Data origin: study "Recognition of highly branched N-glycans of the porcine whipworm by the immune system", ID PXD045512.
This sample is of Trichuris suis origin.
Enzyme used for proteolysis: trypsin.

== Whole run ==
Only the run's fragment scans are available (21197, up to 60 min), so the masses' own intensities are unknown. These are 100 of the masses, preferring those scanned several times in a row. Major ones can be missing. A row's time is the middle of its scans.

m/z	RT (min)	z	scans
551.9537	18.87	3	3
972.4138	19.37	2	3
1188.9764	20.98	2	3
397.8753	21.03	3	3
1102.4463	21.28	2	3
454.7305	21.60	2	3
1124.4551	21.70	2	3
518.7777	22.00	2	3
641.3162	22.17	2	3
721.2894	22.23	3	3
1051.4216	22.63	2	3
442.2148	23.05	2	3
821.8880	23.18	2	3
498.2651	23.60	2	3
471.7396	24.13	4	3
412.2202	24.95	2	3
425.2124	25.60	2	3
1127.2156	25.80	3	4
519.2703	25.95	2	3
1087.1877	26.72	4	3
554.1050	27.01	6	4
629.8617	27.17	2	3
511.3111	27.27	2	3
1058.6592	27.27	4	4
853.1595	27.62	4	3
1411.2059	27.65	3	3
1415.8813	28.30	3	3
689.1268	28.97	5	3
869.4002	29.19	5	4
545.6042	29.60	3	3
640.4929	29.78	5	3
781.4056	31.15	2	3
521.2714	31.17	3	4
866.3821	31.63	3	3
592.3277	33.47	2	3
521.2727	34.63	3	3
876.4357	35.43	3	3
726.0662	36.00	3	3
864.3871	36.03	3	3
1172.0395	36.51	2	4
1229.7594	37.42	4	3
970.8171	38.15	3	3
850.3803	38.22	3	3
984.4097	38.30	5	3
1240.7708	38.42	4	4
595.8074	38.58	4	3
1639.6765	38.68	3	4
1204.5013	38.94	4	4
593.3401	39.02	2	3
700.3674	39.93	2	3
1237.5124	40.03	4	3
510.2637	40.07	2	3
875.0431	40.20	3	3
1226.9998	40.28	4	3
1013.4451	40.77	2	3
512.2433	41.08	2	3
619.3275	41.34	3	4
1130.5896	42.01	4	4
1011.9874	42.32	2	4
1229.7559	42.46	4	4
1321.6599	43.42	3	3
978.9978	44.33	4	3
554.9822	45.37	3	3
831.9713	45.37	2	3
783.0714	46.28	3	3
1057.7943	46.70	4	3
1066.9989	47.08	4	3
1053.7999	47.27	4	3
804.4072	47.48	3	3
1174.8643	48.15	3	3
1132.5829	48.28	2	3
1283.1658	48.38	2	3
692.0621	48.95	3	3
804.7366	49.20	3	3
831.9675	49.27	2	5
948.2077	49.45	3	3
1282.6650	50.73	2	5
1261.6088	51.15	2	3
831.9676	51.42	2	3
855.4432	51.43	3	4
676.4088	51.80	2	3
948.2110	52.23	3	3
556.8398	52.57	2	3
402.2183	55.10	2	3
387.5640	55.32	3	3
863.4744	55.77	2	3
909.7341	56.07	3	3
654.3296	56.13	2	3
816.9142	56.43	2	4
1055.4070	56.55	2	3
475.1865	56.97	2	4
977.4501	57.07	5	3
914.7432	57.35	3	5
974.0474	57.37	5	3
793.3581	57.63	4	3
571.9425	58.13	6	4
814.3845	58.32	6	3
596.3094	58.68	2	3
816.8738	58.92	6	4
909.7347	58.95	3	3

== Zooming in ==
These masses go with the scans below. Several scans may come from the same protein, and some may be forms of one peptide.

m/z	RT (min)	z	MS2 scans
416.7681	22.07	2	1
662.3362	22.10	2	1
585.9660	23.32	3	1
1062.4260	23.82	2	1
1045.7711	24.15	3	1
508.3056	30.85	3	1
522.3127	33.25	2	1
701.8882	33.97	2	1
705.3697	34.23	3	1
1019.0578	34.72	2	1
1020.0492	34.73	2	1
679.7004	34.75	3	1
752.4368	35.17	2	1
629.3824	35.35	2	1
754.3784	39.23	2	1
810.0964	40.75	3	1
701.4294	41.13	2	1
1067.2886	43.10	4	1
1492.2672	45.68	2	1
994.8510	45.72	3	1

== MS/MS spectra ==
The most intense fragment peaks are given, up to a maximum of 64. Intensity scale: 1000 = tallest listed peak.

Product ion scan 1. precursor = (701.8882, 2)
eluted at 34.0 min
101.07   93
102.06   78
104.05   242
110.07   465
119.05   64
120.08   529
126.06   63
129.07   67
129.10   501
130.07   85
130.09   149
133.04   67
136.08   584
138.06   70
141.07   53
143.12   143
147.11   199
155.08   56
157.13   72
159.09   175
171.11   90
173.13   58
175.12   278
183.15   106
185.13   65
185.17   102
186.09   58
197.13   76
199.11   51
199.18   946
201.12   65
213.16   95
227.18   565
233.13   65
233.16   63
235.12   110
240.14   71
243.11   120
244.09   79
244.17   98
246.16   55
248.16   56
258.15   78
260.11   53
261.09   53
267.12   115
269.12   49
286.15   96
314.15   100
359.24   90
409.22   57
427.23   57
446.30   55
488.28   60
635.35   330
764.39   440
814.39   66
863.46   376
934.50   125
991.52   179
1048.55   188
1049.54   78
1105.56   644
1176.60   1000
Peaks accounted for: y1 +R (175.12), y2 +A (246.16), y3 +L (359.24), y4 +E (488.28), y5 +F (635.35), y6 +E (764.39), y7 +V (863.46), y8 +A (934.50), y9 +G (991.52), y10 +G (1048.55), y11 +G (1105.56), y12 +A (1176.60), b2 +LL (227.18), a2 (199.18), int(AG-CO) (101.07), int(AG) (129.07), int(AV-CO) (143.12), int(LA-CO) (157.13), int(AV) (171.11), int(LA) (185.13), int(AGG) (186.09), int(AGGG) (243.11), imm(E) (102.06), imm(F) (120.08)
Peptide: LLAGGGAVEFELAR (prob. 0.99)

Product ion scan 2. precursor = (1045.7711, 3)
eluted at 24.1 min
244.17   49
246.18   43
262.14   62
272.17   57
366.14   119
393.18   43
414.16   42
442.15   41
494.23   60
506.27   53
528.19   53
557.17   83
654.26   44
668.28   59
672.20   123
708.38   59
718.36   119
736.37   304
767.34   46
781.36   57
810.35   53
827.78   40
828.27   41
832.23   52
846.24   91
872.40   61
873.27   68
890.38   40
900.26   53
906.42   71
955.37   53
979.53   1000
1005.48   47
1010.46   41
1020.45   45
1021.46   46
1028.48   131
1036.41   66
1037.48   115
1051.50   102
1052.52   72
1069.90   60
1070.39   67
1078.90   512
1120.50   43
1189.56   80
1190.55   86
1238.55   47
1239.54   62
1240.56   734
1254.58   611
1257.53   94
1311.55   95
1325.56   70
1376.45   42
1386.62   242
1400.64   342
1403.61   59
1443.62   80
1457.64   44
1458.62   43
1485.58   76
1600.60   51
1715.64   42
Peaks accounted for: no assignments
Peptide: unknown

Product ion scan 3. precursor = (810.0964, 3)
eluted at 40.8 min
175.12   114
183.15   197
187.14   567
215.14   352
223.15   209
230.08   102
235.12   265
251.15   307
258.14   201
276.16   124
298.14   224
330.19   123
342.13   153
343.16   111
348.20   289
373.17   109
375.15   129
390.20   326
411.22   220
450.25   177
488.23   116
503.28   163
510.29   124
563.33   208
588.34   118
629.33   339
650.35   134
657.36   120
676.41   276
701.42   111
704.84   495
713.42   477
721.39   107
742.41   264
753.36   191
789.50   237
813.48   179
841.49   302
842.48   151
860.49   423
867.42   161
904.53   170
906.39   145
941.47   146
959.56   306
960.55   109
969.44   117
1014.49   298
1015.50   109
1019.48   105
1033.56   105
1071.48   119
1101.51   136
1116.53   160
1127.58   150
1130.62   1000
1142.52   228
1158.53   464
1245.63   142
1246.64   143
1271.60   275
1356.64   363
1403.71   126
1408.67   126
Peaks accounted for: y7 (713.42), y8 +F (860.49), y9 +V (959.56), b2 +TL (215.14), b8 (867.42), b9 +F (1014.49), b10 +L (1127.58), b12 +ND (1356.64), y7-H2O++ (348.20), y8-H2O (842.48), a2 (187.14), int(ASV) (258.14), int(PAE) (298.14), int(LND) (343.16), int(PAEI) (411.22), int(PAEIV) (510.29)
Peptide: TLASVHEEFLNDIVFPAEIVGK (prob. 0.90)
Probable second peptide in the scan: LPHLGC(+57.02)GYAFINEK (2+, m/z 809.90): y2 (276.16), y3 (390.20), y4 (503.28), y5 (650.35), y6 (721.39), y8 (941.47), y9 (1101.51), b10 (1116.53), y10 (1158.53), y12 (1408.67)

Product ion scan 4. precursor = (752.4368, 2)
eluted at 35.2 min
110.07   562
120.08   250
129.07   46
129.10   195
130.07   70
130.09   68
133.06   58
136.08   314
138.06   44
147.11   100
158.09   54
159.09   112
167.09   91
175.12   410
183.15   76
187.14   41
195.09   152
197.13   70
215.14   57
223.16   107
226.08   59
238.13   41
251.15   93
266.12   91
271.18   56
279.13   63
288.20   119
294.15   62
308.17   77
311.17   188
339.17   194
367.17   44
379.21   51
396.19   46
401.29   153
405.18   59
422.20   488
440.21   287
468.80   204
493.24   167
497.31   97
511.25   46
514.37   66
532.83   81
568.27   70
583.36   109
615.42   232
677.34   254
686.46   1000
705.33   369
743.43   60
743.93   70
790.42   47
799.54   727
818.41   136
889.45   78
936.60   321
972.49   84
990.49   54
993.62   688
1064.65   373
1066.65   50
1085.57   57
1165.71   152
Peaks accounted for: y1 +R (175.12), y2 +I (288.20), y3 +I (401.29), y4 +I (514.37), y5 +T (615.42), y6 +A (686.46), y7 +I (799.54), y8 +H (936.60), y8++ (468.80), y9 +G (993.62), y9++ (497.31), y10 +A (1064.65), y10++ (532.83), y11 +T (1165.71), y11++ (583.36), b2 +(-17.03)-QN (226.08), b3 +L (339.17), b4 +T (440.21), b5 +A (511.25), b6 +G (568.27), b7 +H (705.33), b8 +I (818.41), b9 +A (889.45), b10 +T (990.49), y1-NH3 (158.09), y2-NH3 (271.18), b4-H2O (422.20), b5-H2O (493.24), b10-H2O (972.49), b11-H2O (1085.57), a3 (311.17), a7 (677.34), a8 (790.42), p-H2O++ (743.43), int(AG) (129.07), int(GH-CO) (167.09), int(LT-CO) (187.14), int(GH) (195.09), int(LT-H2O) (197.13), int(LT) (215.14), int(HI-CO) (223.16), int(HI) (251.15), int(AGH) (266.12), int(GHI) (308.17), int(TAGH) (367.17), int(AGHI) (379.21), imm(H) (110.07), p-H2O++ iso1 (743.93)
Peptide: (-17.03)-QNLTAGHIATIIIR (prob. 0.99)

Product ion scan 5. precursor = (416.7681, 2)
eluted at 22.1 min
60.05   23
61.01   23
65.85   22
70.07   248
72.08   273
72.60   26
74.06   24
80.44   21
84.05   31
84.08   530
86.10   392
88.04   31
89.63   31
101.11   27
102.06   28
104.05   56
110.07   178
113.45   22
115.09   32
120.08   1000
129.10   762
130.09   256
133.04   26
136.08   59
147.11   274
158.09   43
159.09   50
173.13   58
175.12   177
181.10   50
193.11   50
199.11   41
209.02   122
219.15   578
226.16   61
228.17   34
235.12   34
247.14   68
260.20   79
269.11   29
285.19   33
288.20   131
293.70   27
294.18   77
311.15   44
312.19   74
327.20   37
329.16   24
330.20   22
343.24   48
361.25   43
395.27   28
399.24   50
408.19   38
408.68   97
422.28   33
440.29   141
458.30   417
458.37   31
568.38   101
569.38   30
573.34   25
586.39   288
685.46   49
Peaks accounted for: y1 +K (147.11), y2 +L (260.20), y3 +T (361.25), y4 +P (458.30), y5 +K (586.39), y5++ (293.70), y6 +V (685.46), y6++ (343.24), b2 +FV (247.14), b5 +KPT (573.34), y1-H2O (129.10), y1-NH3 (130.09), y4-H2O (440.29), y5-H2O (568.38), y5-NH3++ (285.19), a2 (219.15), int(PT-H2O) (181.10), int(PT) (199.11), int(KP) (226.16), int(VK) (228.17), int(PTL-H2O) (294.18), int(PTL) (312.19), int(KPT) (327.20), imm(P) (70.07), imm(V) (72.08), imm(T) (74.06), imm(K-NH3) (84.08), imm(L/I) (86.10), imm(K) (101.11), imm(F) (120.08)
Peptide: FVKPTLK (prob. 0.99)

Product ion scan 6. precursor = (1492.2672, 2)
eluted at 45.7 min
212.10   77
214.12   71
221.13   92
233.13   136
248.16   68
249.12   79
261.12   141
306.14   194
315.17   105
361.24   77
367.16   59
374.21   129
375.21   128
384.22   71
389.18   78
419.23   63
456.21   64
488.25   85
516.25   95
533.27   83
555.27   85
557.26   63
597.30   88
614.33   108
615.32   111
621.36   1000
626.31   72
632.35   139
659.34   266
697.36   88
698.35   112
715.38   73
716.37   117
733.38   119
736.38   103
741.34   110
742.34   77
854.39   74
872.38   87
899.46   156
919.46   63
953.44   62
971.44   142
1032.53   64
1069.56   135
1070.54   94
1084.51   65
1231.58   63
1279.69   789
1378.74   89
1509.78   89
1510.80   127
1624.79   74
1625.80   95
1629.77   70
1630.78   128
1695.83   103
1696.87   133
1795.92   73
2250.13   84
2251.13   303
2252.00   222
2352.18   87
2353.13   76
Peaks accounted for: y2 +TK (248.16), y3 +L (361.24), y5 +PY (621.36), y6 +D (736.38), y7 +Y (899.46), y9 +GI (1069.56), y11 +PL (1279.69), y12 +V (1378.74), y13 +M (1509.78), y21 (2250.13), b2 +TF (249.12), b3 +G (306.14), b4 +L (419.23), b5 +N (533.27), b6 +V (632.35), b7 +T (733.38), b5-NH3 (516.25), b6-H2O (614.33), b6-NH3 (615.32), b7-H2O (715.38), b7-NH3 (716.37), a2 (221.13), int(NV) (214.12), int(PY-CO) (233.13), int(PY) (261.12), int(NVT) (315.17), int(GLNV) (384.22), int(PEGTA) (456.21), int(PLGIYD) (659.34), y21 iso1 (2251.13)
Peptide: TFGLNVTPEGTAVADMVPLGIYDPYLTK picked at isotope +1 (prob. 0.99)

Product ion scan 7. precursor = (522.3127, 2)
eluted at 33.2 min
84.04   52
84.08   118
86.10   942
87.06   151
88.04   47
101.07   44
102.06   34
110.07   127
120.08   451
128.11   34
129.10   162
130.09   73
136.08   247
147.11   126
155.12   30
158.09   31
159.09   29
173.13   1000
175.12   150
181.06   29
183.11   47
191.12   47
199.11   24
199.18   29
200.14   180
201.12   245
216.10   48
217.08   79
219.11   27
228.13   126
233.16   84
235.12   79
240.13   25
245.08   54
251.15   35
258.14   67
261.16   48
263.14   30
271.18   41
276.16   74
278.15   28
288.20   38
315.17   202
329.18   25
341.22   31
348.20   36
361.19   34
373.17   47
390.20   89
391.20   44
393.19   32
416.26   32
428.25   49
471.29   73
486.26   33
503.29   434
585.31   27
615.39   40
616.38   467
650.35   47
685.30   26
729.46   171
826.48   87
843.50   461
Peaks accounted for: y1 +R (175.12), y2 +L (288.20), y3 +Q (416.26), y4 +S (503.29), y5 +L (616.38), y6 +L (729.46), y7 +N (843.50), b2 +SI (201.12), b3 +N (315.17), b4 +L (428.25), y1-NH3 (158.09), y2-NH3 (271.18), y4-NH3 (486.26), y7-NH3 (826.48), b2-H2O (183.11), a2 (173.13), int(IN-CO) (200.14), int(SQ) (216.10), int(IN) (228.13), int(LSQ) (329.18), int(INL) (341.22), imm(Q-NH3) (84.04), imm(L/I) (86.10), imm(N) (87.06), imm(Q) (101.07)
Peptide: SINLLSQLR (prob. 0.99)

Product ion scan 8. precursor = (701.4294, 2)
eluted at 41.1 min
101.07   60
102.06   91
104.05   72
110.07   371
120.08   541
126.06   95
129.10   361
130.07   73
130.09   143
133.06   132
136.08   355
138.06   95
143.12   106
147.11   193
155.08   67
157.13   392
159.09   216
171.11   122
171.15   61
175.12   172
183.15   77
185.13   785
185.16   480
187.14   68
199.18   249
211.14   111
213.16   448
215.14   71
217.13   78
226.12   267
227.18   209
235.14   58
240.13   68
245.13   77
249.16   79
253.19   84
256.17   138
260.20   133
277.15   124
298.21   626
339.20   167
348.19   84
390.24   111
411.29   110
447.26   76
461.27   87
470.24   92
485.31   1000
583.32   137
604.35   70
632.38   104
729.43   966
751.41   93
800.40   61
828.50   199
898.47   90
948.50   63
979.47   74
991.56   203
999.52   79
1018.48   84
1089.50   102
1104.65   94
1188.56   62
Peaks accounted for: y1 +K (147.11), y2 +L (260.20), y4 +PQ (485.31), y5 +F (632.38), y6 +P (729.43), y7 +V (828.50), y8 +Y (991.56), y9 +I (1104.65), b2 +AI (185.13), b3 +I (298.21), b4 +I (411.29), y1-H2O (129.10), y1-NH3 (130.09), a2 (157.13), int(II-CO) (199.18), int(PF-CO) (217.13), int(PQ) (226.12), int(II) (227.18), int(PF) (245.13), int(IY-CO) (249.16), int(IY) (277.15), int(PQL) (339.20), int(IIY) (390.24), int(PFPQ) (470.24), int(PFPQL) (583.32), imm(Q) (101.07), imm(F) (120.08), imm(Y) (136.08)
Peptide: AIIIYVPFPQLK (prob. 0.99)

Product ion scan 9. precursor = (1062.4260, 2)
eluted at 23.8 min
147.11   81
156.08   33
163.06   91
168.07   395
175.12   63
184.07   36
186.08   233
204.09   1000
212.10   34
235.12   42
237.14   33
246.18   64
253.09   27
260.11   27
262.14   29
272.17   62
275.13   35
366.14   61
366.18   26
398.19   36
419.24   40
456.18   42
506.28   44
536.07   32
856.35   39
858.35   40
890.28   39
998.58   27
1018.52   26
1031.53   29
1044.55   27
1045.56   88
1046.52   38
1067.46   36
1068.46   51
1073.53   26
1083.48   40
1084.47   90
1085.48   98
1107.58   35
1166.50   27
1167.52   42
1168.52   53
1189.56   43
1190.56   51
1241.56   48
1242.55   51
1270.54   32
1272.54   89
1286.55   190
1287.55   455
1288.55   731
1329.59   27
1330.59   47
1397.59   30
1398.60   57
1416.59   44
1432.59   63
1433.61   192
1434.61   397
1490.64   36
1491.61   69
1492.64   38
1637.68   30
Peaks accounted for: no assignments
Peptide: not identified

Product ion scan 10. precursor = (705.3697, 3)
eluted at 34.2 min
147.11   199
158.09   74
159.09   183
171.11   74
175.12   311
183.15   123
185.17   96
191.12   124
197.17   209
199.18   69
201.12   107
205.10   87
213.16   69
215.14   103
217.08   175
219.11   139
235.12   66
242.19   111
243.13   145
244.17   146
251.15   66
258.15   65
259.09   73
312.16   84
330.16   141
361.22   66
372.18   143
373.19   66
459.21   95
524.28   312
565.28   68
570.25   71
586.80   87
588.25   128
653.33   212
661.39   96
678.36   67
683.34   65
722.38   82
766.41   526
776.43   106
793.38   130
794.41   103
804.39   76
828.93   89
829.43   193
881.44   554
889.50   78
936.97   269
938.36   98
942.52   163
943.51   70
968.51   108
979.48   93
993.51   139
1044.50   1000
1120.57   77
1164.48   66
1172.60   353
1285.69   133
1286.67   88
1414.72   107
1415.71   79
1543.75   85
Peaks accounted for: y1 +R (175.12), y3 +SV (361.22), y4 +Y (524.28), y5 +E (653.33), y6 +L (766.41), y7 +D (881.44), y8 +Y (1044.50), y9 +K (1172.60), y9++ (586.80), y10 +L (1285.69), y11 +E (1414.72), y12 +E (1543.75), y13++ +L (828.93), y15++ +SE (936.97), y16++ +I (993.51), b2 +KI (242.19), b7 (829.43), b8 +L (942.52), y1-NH3 (158.09), int(IS) (201.12), int(EL-CO) (215.14), int(SE) (217.08), int(EL) (243.13), int(EE) (259.09), int(ISE-H2O) (312.16), int(ISE) (330.16), int(ELE) (372.18), int(SELE) (459.21)
Peptide: KISELEELKYDLEYSVR (prob. 0.99)

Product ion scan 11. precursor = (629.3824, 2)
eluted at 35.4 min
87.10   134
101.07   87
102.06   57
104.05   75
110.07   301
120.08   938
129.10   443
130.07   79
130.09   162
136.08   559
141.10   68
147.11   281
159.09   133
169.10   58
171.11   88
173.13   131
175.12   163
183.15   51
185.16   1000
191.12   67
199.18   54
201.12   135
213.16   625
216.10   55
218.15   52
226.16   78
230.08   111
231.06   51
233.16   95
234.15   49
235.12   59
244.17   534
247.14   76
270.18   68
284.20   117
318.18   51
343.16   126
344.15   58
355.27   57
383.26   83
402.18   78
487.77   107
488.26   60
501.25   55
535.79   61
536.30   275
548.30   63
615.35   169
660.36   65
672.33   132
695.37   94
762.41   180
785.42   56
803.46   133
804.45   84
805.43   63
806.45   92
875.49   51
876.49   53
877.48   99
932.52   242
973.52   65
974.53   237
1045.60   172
Peaks accounted for: y1 +K (147.11), y2 +P (244.17), y6 (615.35), y7 +F (762.41), y8 +L (875.49), y9 +G (932.52), y10 +I (1045.60), b2 +IV (213.16), b4 +IG (383.26), y1-H2O (129.10), y1-NH3 (130.09), y2-H2O (226.16), a2 (185.16), a4 (355.27), int(IG) (171.11), int(TV-CO) (173.13), int(TV) (201.12), int(NT) (216.10), int(VIG) (270.18), int(IGL) (284.20), int(GLF) (318.18), imm(F) (120.08), y8 iso1 (876.49)
Peptide: IVIGLFGNTVPK (prob. 0.99)

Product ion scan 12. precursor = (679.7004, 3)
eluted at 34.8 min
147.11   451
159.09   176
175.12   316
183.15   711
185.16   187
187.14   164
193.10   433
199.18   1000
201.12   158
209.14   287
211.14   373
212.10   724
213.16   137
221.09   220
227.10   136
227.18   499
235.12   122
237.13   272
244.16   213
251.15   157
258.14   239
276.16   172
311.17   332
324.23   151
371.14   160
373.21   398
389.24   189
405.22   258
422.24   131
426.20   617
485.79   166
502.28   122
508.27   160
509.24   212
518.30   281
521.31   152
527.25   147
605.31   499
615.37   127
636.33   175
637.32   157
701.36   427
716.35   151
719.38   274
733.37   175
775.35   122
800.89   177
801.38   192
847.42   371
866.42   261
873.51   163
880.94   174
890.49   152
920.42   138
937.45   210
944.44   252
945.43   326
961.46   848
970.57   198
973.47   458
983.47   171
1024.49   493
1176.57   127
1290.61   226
Peaks accounted for: y1 +K (147.11), y2 +E (276.16), y3 +L (389.24), y5 +SE (605.31), y6 +Q (733.37), y7 +N (847.42), y8 +N (961.46), y11 +DTI (1290.61), y14++ +PNV (800.89), b2 +IL (227.18), b3 +P (324.23), y2-H2O (258.14), y6-NH3 (716.35), y8-NH3 (944.44), a2 (199.18), int(PNV) (311.17), int(PLPN) (422.24), int(PNVD) (426.20), int(PLPNV) (521.31), int(PNVDT) (527.25), int(PLPNVD) (636.33)
Peptide: ILPLPNVDTINNQSELEK (prob. 0.99)

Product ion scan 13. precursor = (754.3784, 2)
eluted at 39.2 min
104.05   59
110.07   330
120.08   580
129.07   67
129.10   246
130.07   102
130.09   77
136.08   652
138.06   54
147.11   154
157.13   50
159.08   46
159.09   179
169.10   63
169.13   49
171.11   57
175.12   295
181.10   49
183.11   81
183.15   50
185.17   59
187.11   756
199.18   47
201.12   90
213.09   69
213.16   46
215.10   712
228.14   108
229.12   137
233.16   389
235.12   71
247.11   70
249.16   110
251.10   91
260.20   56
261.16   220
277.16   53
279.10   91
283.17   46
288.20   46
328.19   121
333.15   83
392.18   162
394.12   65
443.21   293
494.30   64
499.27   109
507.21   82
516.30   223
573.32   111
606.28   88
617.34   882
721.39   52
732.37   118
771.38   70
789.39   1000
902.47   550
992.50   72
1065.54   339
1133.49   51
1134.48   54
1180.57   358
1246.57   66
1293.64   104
Peaks accounted for: y1 +R (175.12), y2 +I (288.20), y4 +PM (516.30), y5 +T (617.34), y6 +D (732.37), y7 +G (789.39), y8 +I (902.47), y9 +Y (1065.54), y10 +D (1180.57), y11 +L (1293.64), b2 +DV (215.10), b3 +L (328.19), b4 +D (443.21), b5 +Y (606.28), y4-NH3 (499.27), y7-H2O (771.38), a2 (187.11), int(IG) (171.11), int(VL-CO) (185.17), int(LD-CO) (201.12), int(VL) (213.16), int(LD) (229.12), int(YI-CO) (249.16), int(DY-CO) (251.10), int(YI) (277.16), int(DY) (279.10), int(LDY) (392.18), imm(M) (104.05), imm(Y) (136.08)
Peptide: DVLDYIGDTPMIR (prob. 0.99)

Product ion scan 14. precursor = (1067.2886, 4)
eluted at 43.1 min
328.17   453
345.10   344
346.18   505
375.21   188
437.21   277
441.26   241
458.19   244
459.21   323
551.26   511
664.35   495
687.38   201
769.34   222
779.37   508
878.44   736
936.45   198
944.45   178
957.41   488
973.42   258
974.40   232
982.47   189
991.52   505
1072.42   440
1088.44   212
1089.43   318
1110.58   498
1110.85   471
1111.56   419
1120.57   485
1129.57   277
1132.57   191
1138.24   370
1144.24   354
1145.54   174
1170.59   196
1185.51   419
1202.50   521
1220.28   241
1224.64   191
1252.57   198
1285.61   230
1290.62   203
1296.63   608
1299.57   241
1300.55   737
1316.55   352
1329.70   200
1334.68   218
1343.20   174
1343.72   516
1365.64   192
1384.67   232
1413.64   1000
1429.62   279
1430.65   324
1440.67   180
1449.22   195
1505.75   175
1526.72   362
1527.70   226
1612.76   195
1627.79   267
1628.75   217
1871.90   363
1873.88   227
Peaks accounted for: no assignments
Peptide: no peptide assigned

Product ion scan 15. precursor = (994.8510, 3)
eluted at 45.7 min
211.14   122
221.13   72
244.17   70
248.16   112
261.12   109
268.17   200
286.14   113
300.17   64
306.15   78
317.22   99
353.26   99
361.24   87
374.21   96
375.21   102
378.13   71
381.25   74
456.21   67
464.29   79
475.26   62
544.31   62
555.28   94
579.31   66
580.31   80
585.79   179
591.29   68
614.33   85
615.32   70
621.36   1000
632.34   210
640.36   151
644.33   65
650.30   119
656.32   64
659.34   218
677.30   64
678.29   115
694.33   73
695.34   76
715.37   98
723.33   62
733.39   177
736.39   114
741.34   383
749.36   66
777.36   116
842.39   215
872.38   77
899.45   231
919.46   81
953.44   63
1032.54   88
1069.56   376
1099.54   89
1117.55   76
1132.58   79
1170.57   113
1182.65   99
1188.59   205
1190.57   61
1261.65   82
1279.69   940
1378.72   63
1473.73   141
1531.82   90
Peaks accounted for: y2 +TK (248.16), y3 +L (361.24), y5 +PY (621.36), y6 +D (736.39), y7 +Y (899.45), y9 +GI (1069.56), y10 +L (1182.65), y11 +P (1279.69), y11++ (640.36), b3 +TFG (306.15), b6 +LNV (632.34), b7 +T (733.39), b11 (1117.55), b12 +A (1188.59), b15 +VAD (1473.73), b6-H2O (614.33), b6-NH3 (615.32), b7-H2O (715.37), b11-H2O (1099.54), b12-H2O (1170.57), a2 (221.13), int(PL) (211.14), int(PY) (261.12), int(PLG) (268.17), int(VAD) (286.14), int(PYL) (374.21), int(PLGI) (381.25), int(PEGTA) (456.21), int(PYLT) (475.26), int(PEGTAV) (555.28), int(PLGIYD) (659.34)
Peptide: TFGLNVTPEGTAVADMVPLGIYDPYLTK (prob. 0.90)

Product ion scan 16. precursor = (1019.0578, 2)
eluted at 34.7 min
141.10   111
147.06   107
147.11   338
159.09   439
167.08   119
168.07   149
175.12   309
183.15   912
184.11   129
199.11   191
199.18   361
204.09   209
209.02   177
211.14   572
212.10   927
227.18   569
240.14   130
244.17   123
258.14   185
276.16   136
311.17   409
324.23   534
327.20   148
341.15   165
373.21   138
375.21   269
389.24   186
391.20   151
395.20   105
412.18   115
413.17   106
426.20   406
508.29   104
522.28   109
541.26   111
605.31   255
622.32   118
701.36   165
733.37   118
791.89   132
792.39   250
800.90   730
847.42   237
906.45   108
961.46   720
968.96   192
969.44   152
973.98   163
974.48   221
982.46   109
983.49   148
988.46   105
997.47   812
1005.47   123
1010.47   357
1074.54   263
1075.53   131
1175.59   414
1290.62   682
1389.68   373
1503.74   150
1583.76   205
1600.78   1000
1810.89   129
Same neutral mass as scan 12, in a different charge state and at about the same time. Shared peaks include scan 12's y2, y3, y5, y6, y7, y8, y11 and y14++.
Peaks accounted for: y1 +K (147.11), y2 +E (276.16), y3 +L (389.24), y5 +SE (605.31), y6 +Q (733.37), y7 +N (847.42), y8 +N (961.46), y9 +I (1074.54), y10 +T (1175.59), y11 +D (1290.62), y12 +V (1389.68), y13 +N (1503.74), y14 +P (1600.78), y14++ (800.90), y16 +PL (1810.89), b2 +IL (227.18), b3 +P (324.23), y2-H2O (258.14), y14-NH3 (1583.76), y14-H2O++ (791.89), y14-NH3++ (792.39), a2 (199.18), int(LP-CO) (183.15), int(PN-CO) (184.11), int(LP) (211.14), int(PN) (212.10), int(PNV) (311.17), int(PNVD) (426.20)
Peptide: ILPLPNVDTINNQSELEK (prob. 0.90)

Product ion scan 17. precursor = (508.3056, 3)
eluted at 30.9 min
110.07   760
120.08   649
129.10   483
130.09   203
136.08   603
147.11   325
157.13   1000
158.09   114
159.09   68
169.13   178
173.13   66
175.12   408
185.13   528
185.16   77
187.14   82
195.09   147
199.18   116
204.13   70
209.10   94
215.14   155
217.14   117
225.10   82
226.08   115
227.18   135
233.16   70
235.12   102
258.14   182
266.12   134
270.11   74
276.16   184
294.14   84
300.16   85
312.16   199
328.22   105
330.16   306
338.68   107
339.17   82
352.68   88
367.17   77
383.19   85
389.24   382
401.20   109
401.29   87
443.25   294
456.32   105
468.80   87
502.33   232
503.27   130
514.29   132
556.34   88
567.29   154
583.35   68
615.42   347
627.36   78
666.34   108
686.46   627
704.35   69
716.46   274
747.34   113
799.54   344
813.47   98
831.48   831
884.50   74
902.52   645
Peaks accounted for: y1 +R (175.12), y3 +II (401.29), y5 +TI (615.42), y6 +A (686.46), y7 +I (799.54), y8++ +H (468.80), y11++ +TAG (583.35), y11+++ (389.24), y1-NH3 (158.09), b2-H2O (225.10), b2-NH3 (226.08), b6-H2O (567.29), b7-H2O (704.35), b7-H2O++ (352.68), int(AGH) (266.12), int(TII) (328.22), int(TAGH) (367.17), imm(H) (110.07)
Peptide: QNLTAGHIATIIIR picked at isotope +2 (prob. 0.99)

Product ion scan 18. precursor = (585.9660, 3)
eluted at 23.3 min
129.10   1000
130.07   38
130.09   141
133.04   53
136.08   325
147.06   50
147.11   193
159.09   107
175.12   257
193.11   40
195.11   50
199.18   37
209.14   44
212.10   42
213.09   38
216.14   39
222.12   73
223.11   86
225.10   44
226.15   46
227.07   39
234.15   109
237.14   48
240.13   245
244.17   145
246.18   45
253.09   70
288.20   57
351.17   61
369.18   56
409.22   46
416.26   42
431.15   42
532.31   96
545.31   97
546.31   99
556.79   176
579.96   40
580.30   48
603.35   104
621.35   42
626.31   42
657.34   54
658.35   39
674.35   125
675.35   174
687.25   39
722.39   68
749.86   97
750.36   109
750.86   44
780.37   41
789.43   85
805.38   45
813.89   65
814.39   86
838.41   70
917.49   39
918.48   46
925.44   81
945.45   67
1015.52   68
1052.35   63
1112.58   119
Peaks accounted for: y1 +K (147.11), y2 +S (234.15), y5 +AQV (532.31), y6 +A (603.35), y7 +W (789.43), y8 +E (918.48), y9 +P (1015.52), y10 +P (1112.58), y10++ (556.79), y1-H2O (129.10), y1-NH3 (130.09), y2-H2O (216.14), b2-H2O (240.13), b3-H2O (369.18), b5-H2O (626.31), p-H2O+++ (579.96), p-NH3+++ (580.30), imm(W) (159.09)
Peptide: EKEEKPPEWAAQVSK (prob. 0.99)

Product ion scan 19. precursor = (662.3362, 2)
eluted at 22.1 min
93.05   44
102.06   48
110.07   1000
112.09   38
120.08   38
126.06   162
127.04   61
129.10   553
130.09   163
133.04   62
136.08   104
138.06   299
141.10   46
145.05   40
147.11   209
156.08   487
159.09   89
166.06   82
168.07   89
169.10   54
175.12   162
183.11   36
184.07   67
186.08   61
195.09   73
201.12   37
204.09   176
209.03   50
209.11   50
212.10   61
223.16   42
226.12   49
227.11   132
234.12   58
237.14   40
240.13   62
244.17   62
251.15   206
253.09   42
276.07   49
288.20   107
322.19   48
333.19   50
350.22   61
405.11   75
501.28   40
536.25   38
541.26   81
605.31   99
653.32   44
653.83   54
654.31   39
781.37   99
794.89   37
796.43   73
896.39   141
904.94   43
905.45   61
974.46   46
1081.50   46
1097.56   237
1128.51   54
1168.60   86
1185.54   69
Peaks accounted for: y1 +H (156.08), y2 +A (227.11), b7 (796.43), b10 +SVD (1097.56), b11 +A (1168.60), p-NH3++ (653.83), imm(H) (110.07), imm(R-NH3) (112.09)
Peptide: LLNRPSDSVDAH (prob. 0.90)

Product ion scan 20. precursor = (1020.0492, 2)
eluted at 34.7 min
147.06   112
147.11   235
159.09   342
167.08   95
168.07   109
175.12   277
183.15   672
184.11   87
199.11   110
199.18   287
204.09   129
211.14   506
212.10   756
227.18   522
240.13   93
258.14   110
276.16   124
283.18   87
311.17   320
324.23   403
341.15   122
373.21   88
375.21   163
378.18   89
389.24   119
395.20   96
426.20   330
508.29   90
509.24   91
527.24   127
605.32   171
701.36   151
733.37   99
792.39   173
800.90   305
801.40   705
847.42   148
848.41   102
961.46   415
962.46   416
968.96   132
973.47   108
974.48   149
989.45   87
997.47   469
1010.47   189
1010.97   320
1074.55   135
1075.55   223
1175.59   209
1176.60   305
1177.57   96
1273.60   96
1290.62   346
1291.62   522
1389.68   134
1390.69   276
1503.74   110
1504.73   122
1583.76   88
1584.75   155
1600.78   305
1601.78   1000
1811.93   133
Peaks accounted for: y1 +K (147.11), y2 +E (276.16), y3 +L (389.24), y5 +SE (605.32), y6 +Q (733.37), y7 +N (847.42), y8 +N (961.46), y9 +I (1074.55), y10 +T (1175.59), y11 +D (1290.62), y12 +V (1389.68), y13 +N (1503.74), y14 +P (1600.78), y14++ (800.90), b2 +IL (227.18), b3 +P (324.23), y2-H2O (258.14), y14-NH3 (1583.76), y14-NH3++ (792.39), a2 (199.18), int(PNV) (311.17), int(PNVD) (426.20), int(PNVDT) (527.24), y14++ iso1 (801.40), y8 iso1 (962.46), y9 iso1 (1075.55), y10 iso1 (1176.60), y11 iso1 (1291.62), y12 iso1 (1390.69), y13 iso1 (1504.73), y14-NH3 iso1 (1584.75), y14 iso1 (1601.78)
Peptide: ILPLPNVDTINNQSELEK picked at isotope +2 (prob. 0.95); alternatively ILPLPN(+0.98)VDTINNQSELEK picked at isotope +1 (prob. 0.05)
The 1 Da shift has two readings: isotope or deamidation.

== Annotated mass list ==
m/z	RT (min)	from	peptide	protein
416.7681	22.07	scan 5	FVKPTLK	Troponin (A0A085M8D0)
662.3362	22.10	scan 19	LLNRPSDSVDAH	a variant or close relative of Troponin (A0A085M8D0)
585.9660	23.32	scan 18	EKEEKPPEWAAQVSK	Troponin (A0A085M8D0)
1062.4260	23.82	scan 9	no label	-
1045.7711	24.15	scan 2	no label	-
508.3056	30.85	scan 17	QNLTAGHIATIIIR picked at isotope +2	T-complex protein 1 subunit theta (A0A085MBW7)
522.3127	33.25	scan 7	SINLLSQLR	T-complex protein 1 subunit theta (A0A085MBW7)
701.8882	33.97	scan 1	LLAGGGAVEFELAR	T-complex protein 1 subunit theta (A0A085MBW7)
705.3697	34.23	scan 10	KISELEELKYDLEYSVR	Troponin (A0A085M8D0)
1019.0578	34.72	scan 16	ILPLPNVDTINNQSELEK	Troponin (A0A085M8D0)
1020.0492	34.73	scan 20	ILPLPNVDTINNQSELEK picked at isotope +2	Troponin (A0A085M8D0)
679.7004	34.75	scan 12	ILPLPNVDTINNQSELEK	Troponin (A0A085M8D0)
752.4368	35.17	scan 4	(-17.03)-QNLTAGHIATIIIR	T-complex protein 1 subunit theta (A0A085MBW7)
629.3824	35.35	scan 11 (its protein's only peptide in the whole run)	IVIGLFGNTVPK	Peptidyl-prolyl cis-trans isomerase (A0A085NKC6) (rests on one peptide)
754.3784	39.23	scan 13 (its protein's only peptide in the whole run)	DVLDYIGDTPMIR	cystathionine beta-synthase (A0A085MKK9) (rests on one peptide)
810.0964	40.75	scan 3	TLASVHEEFLNDIVFPAEIVGK	40S ribosomal protein S7 (A0A085NRZ4)
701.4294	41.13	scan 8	AIIIYVPFPQLK	40S ribosomal protein S7 (A0A085NRZ4)
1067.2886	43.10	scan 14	no label	-
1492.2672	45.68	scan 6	TFGLNVTPEGTAVADMVPLGIYDPYLTK picked at isotope +1	T-complex protein 1 subunit theta (A0A085MBW7)
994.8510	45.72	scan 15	TFGLNVTPEGTAVADMVPLGIYDPYLTK	T-complex protein 1 subunit theta (A0A085MBW7)

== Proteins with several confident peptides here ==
- Scans 1, 4, 6, 7, 15 and 17: 4 peptides of T-complex protein 1 subunit theta (M513_04413, A0A085MBW7). These scans cover residues 1180-1193, 1223-1236, 1275-1283 and 1292-1319 of its 3335 residues.
- Scans 3 and 8: 2 peptides of 40S ribosomal protein S7 (M513_01346, A0A085NRZ4). These scans cover residues 60-71 and 123-144 of its 196 residues.
- Scans 5, 10, 12, 16, 18, 19 and 20: 5 peptides of Troponin (M513_05582, A0A085M8D0) or of its close relatives.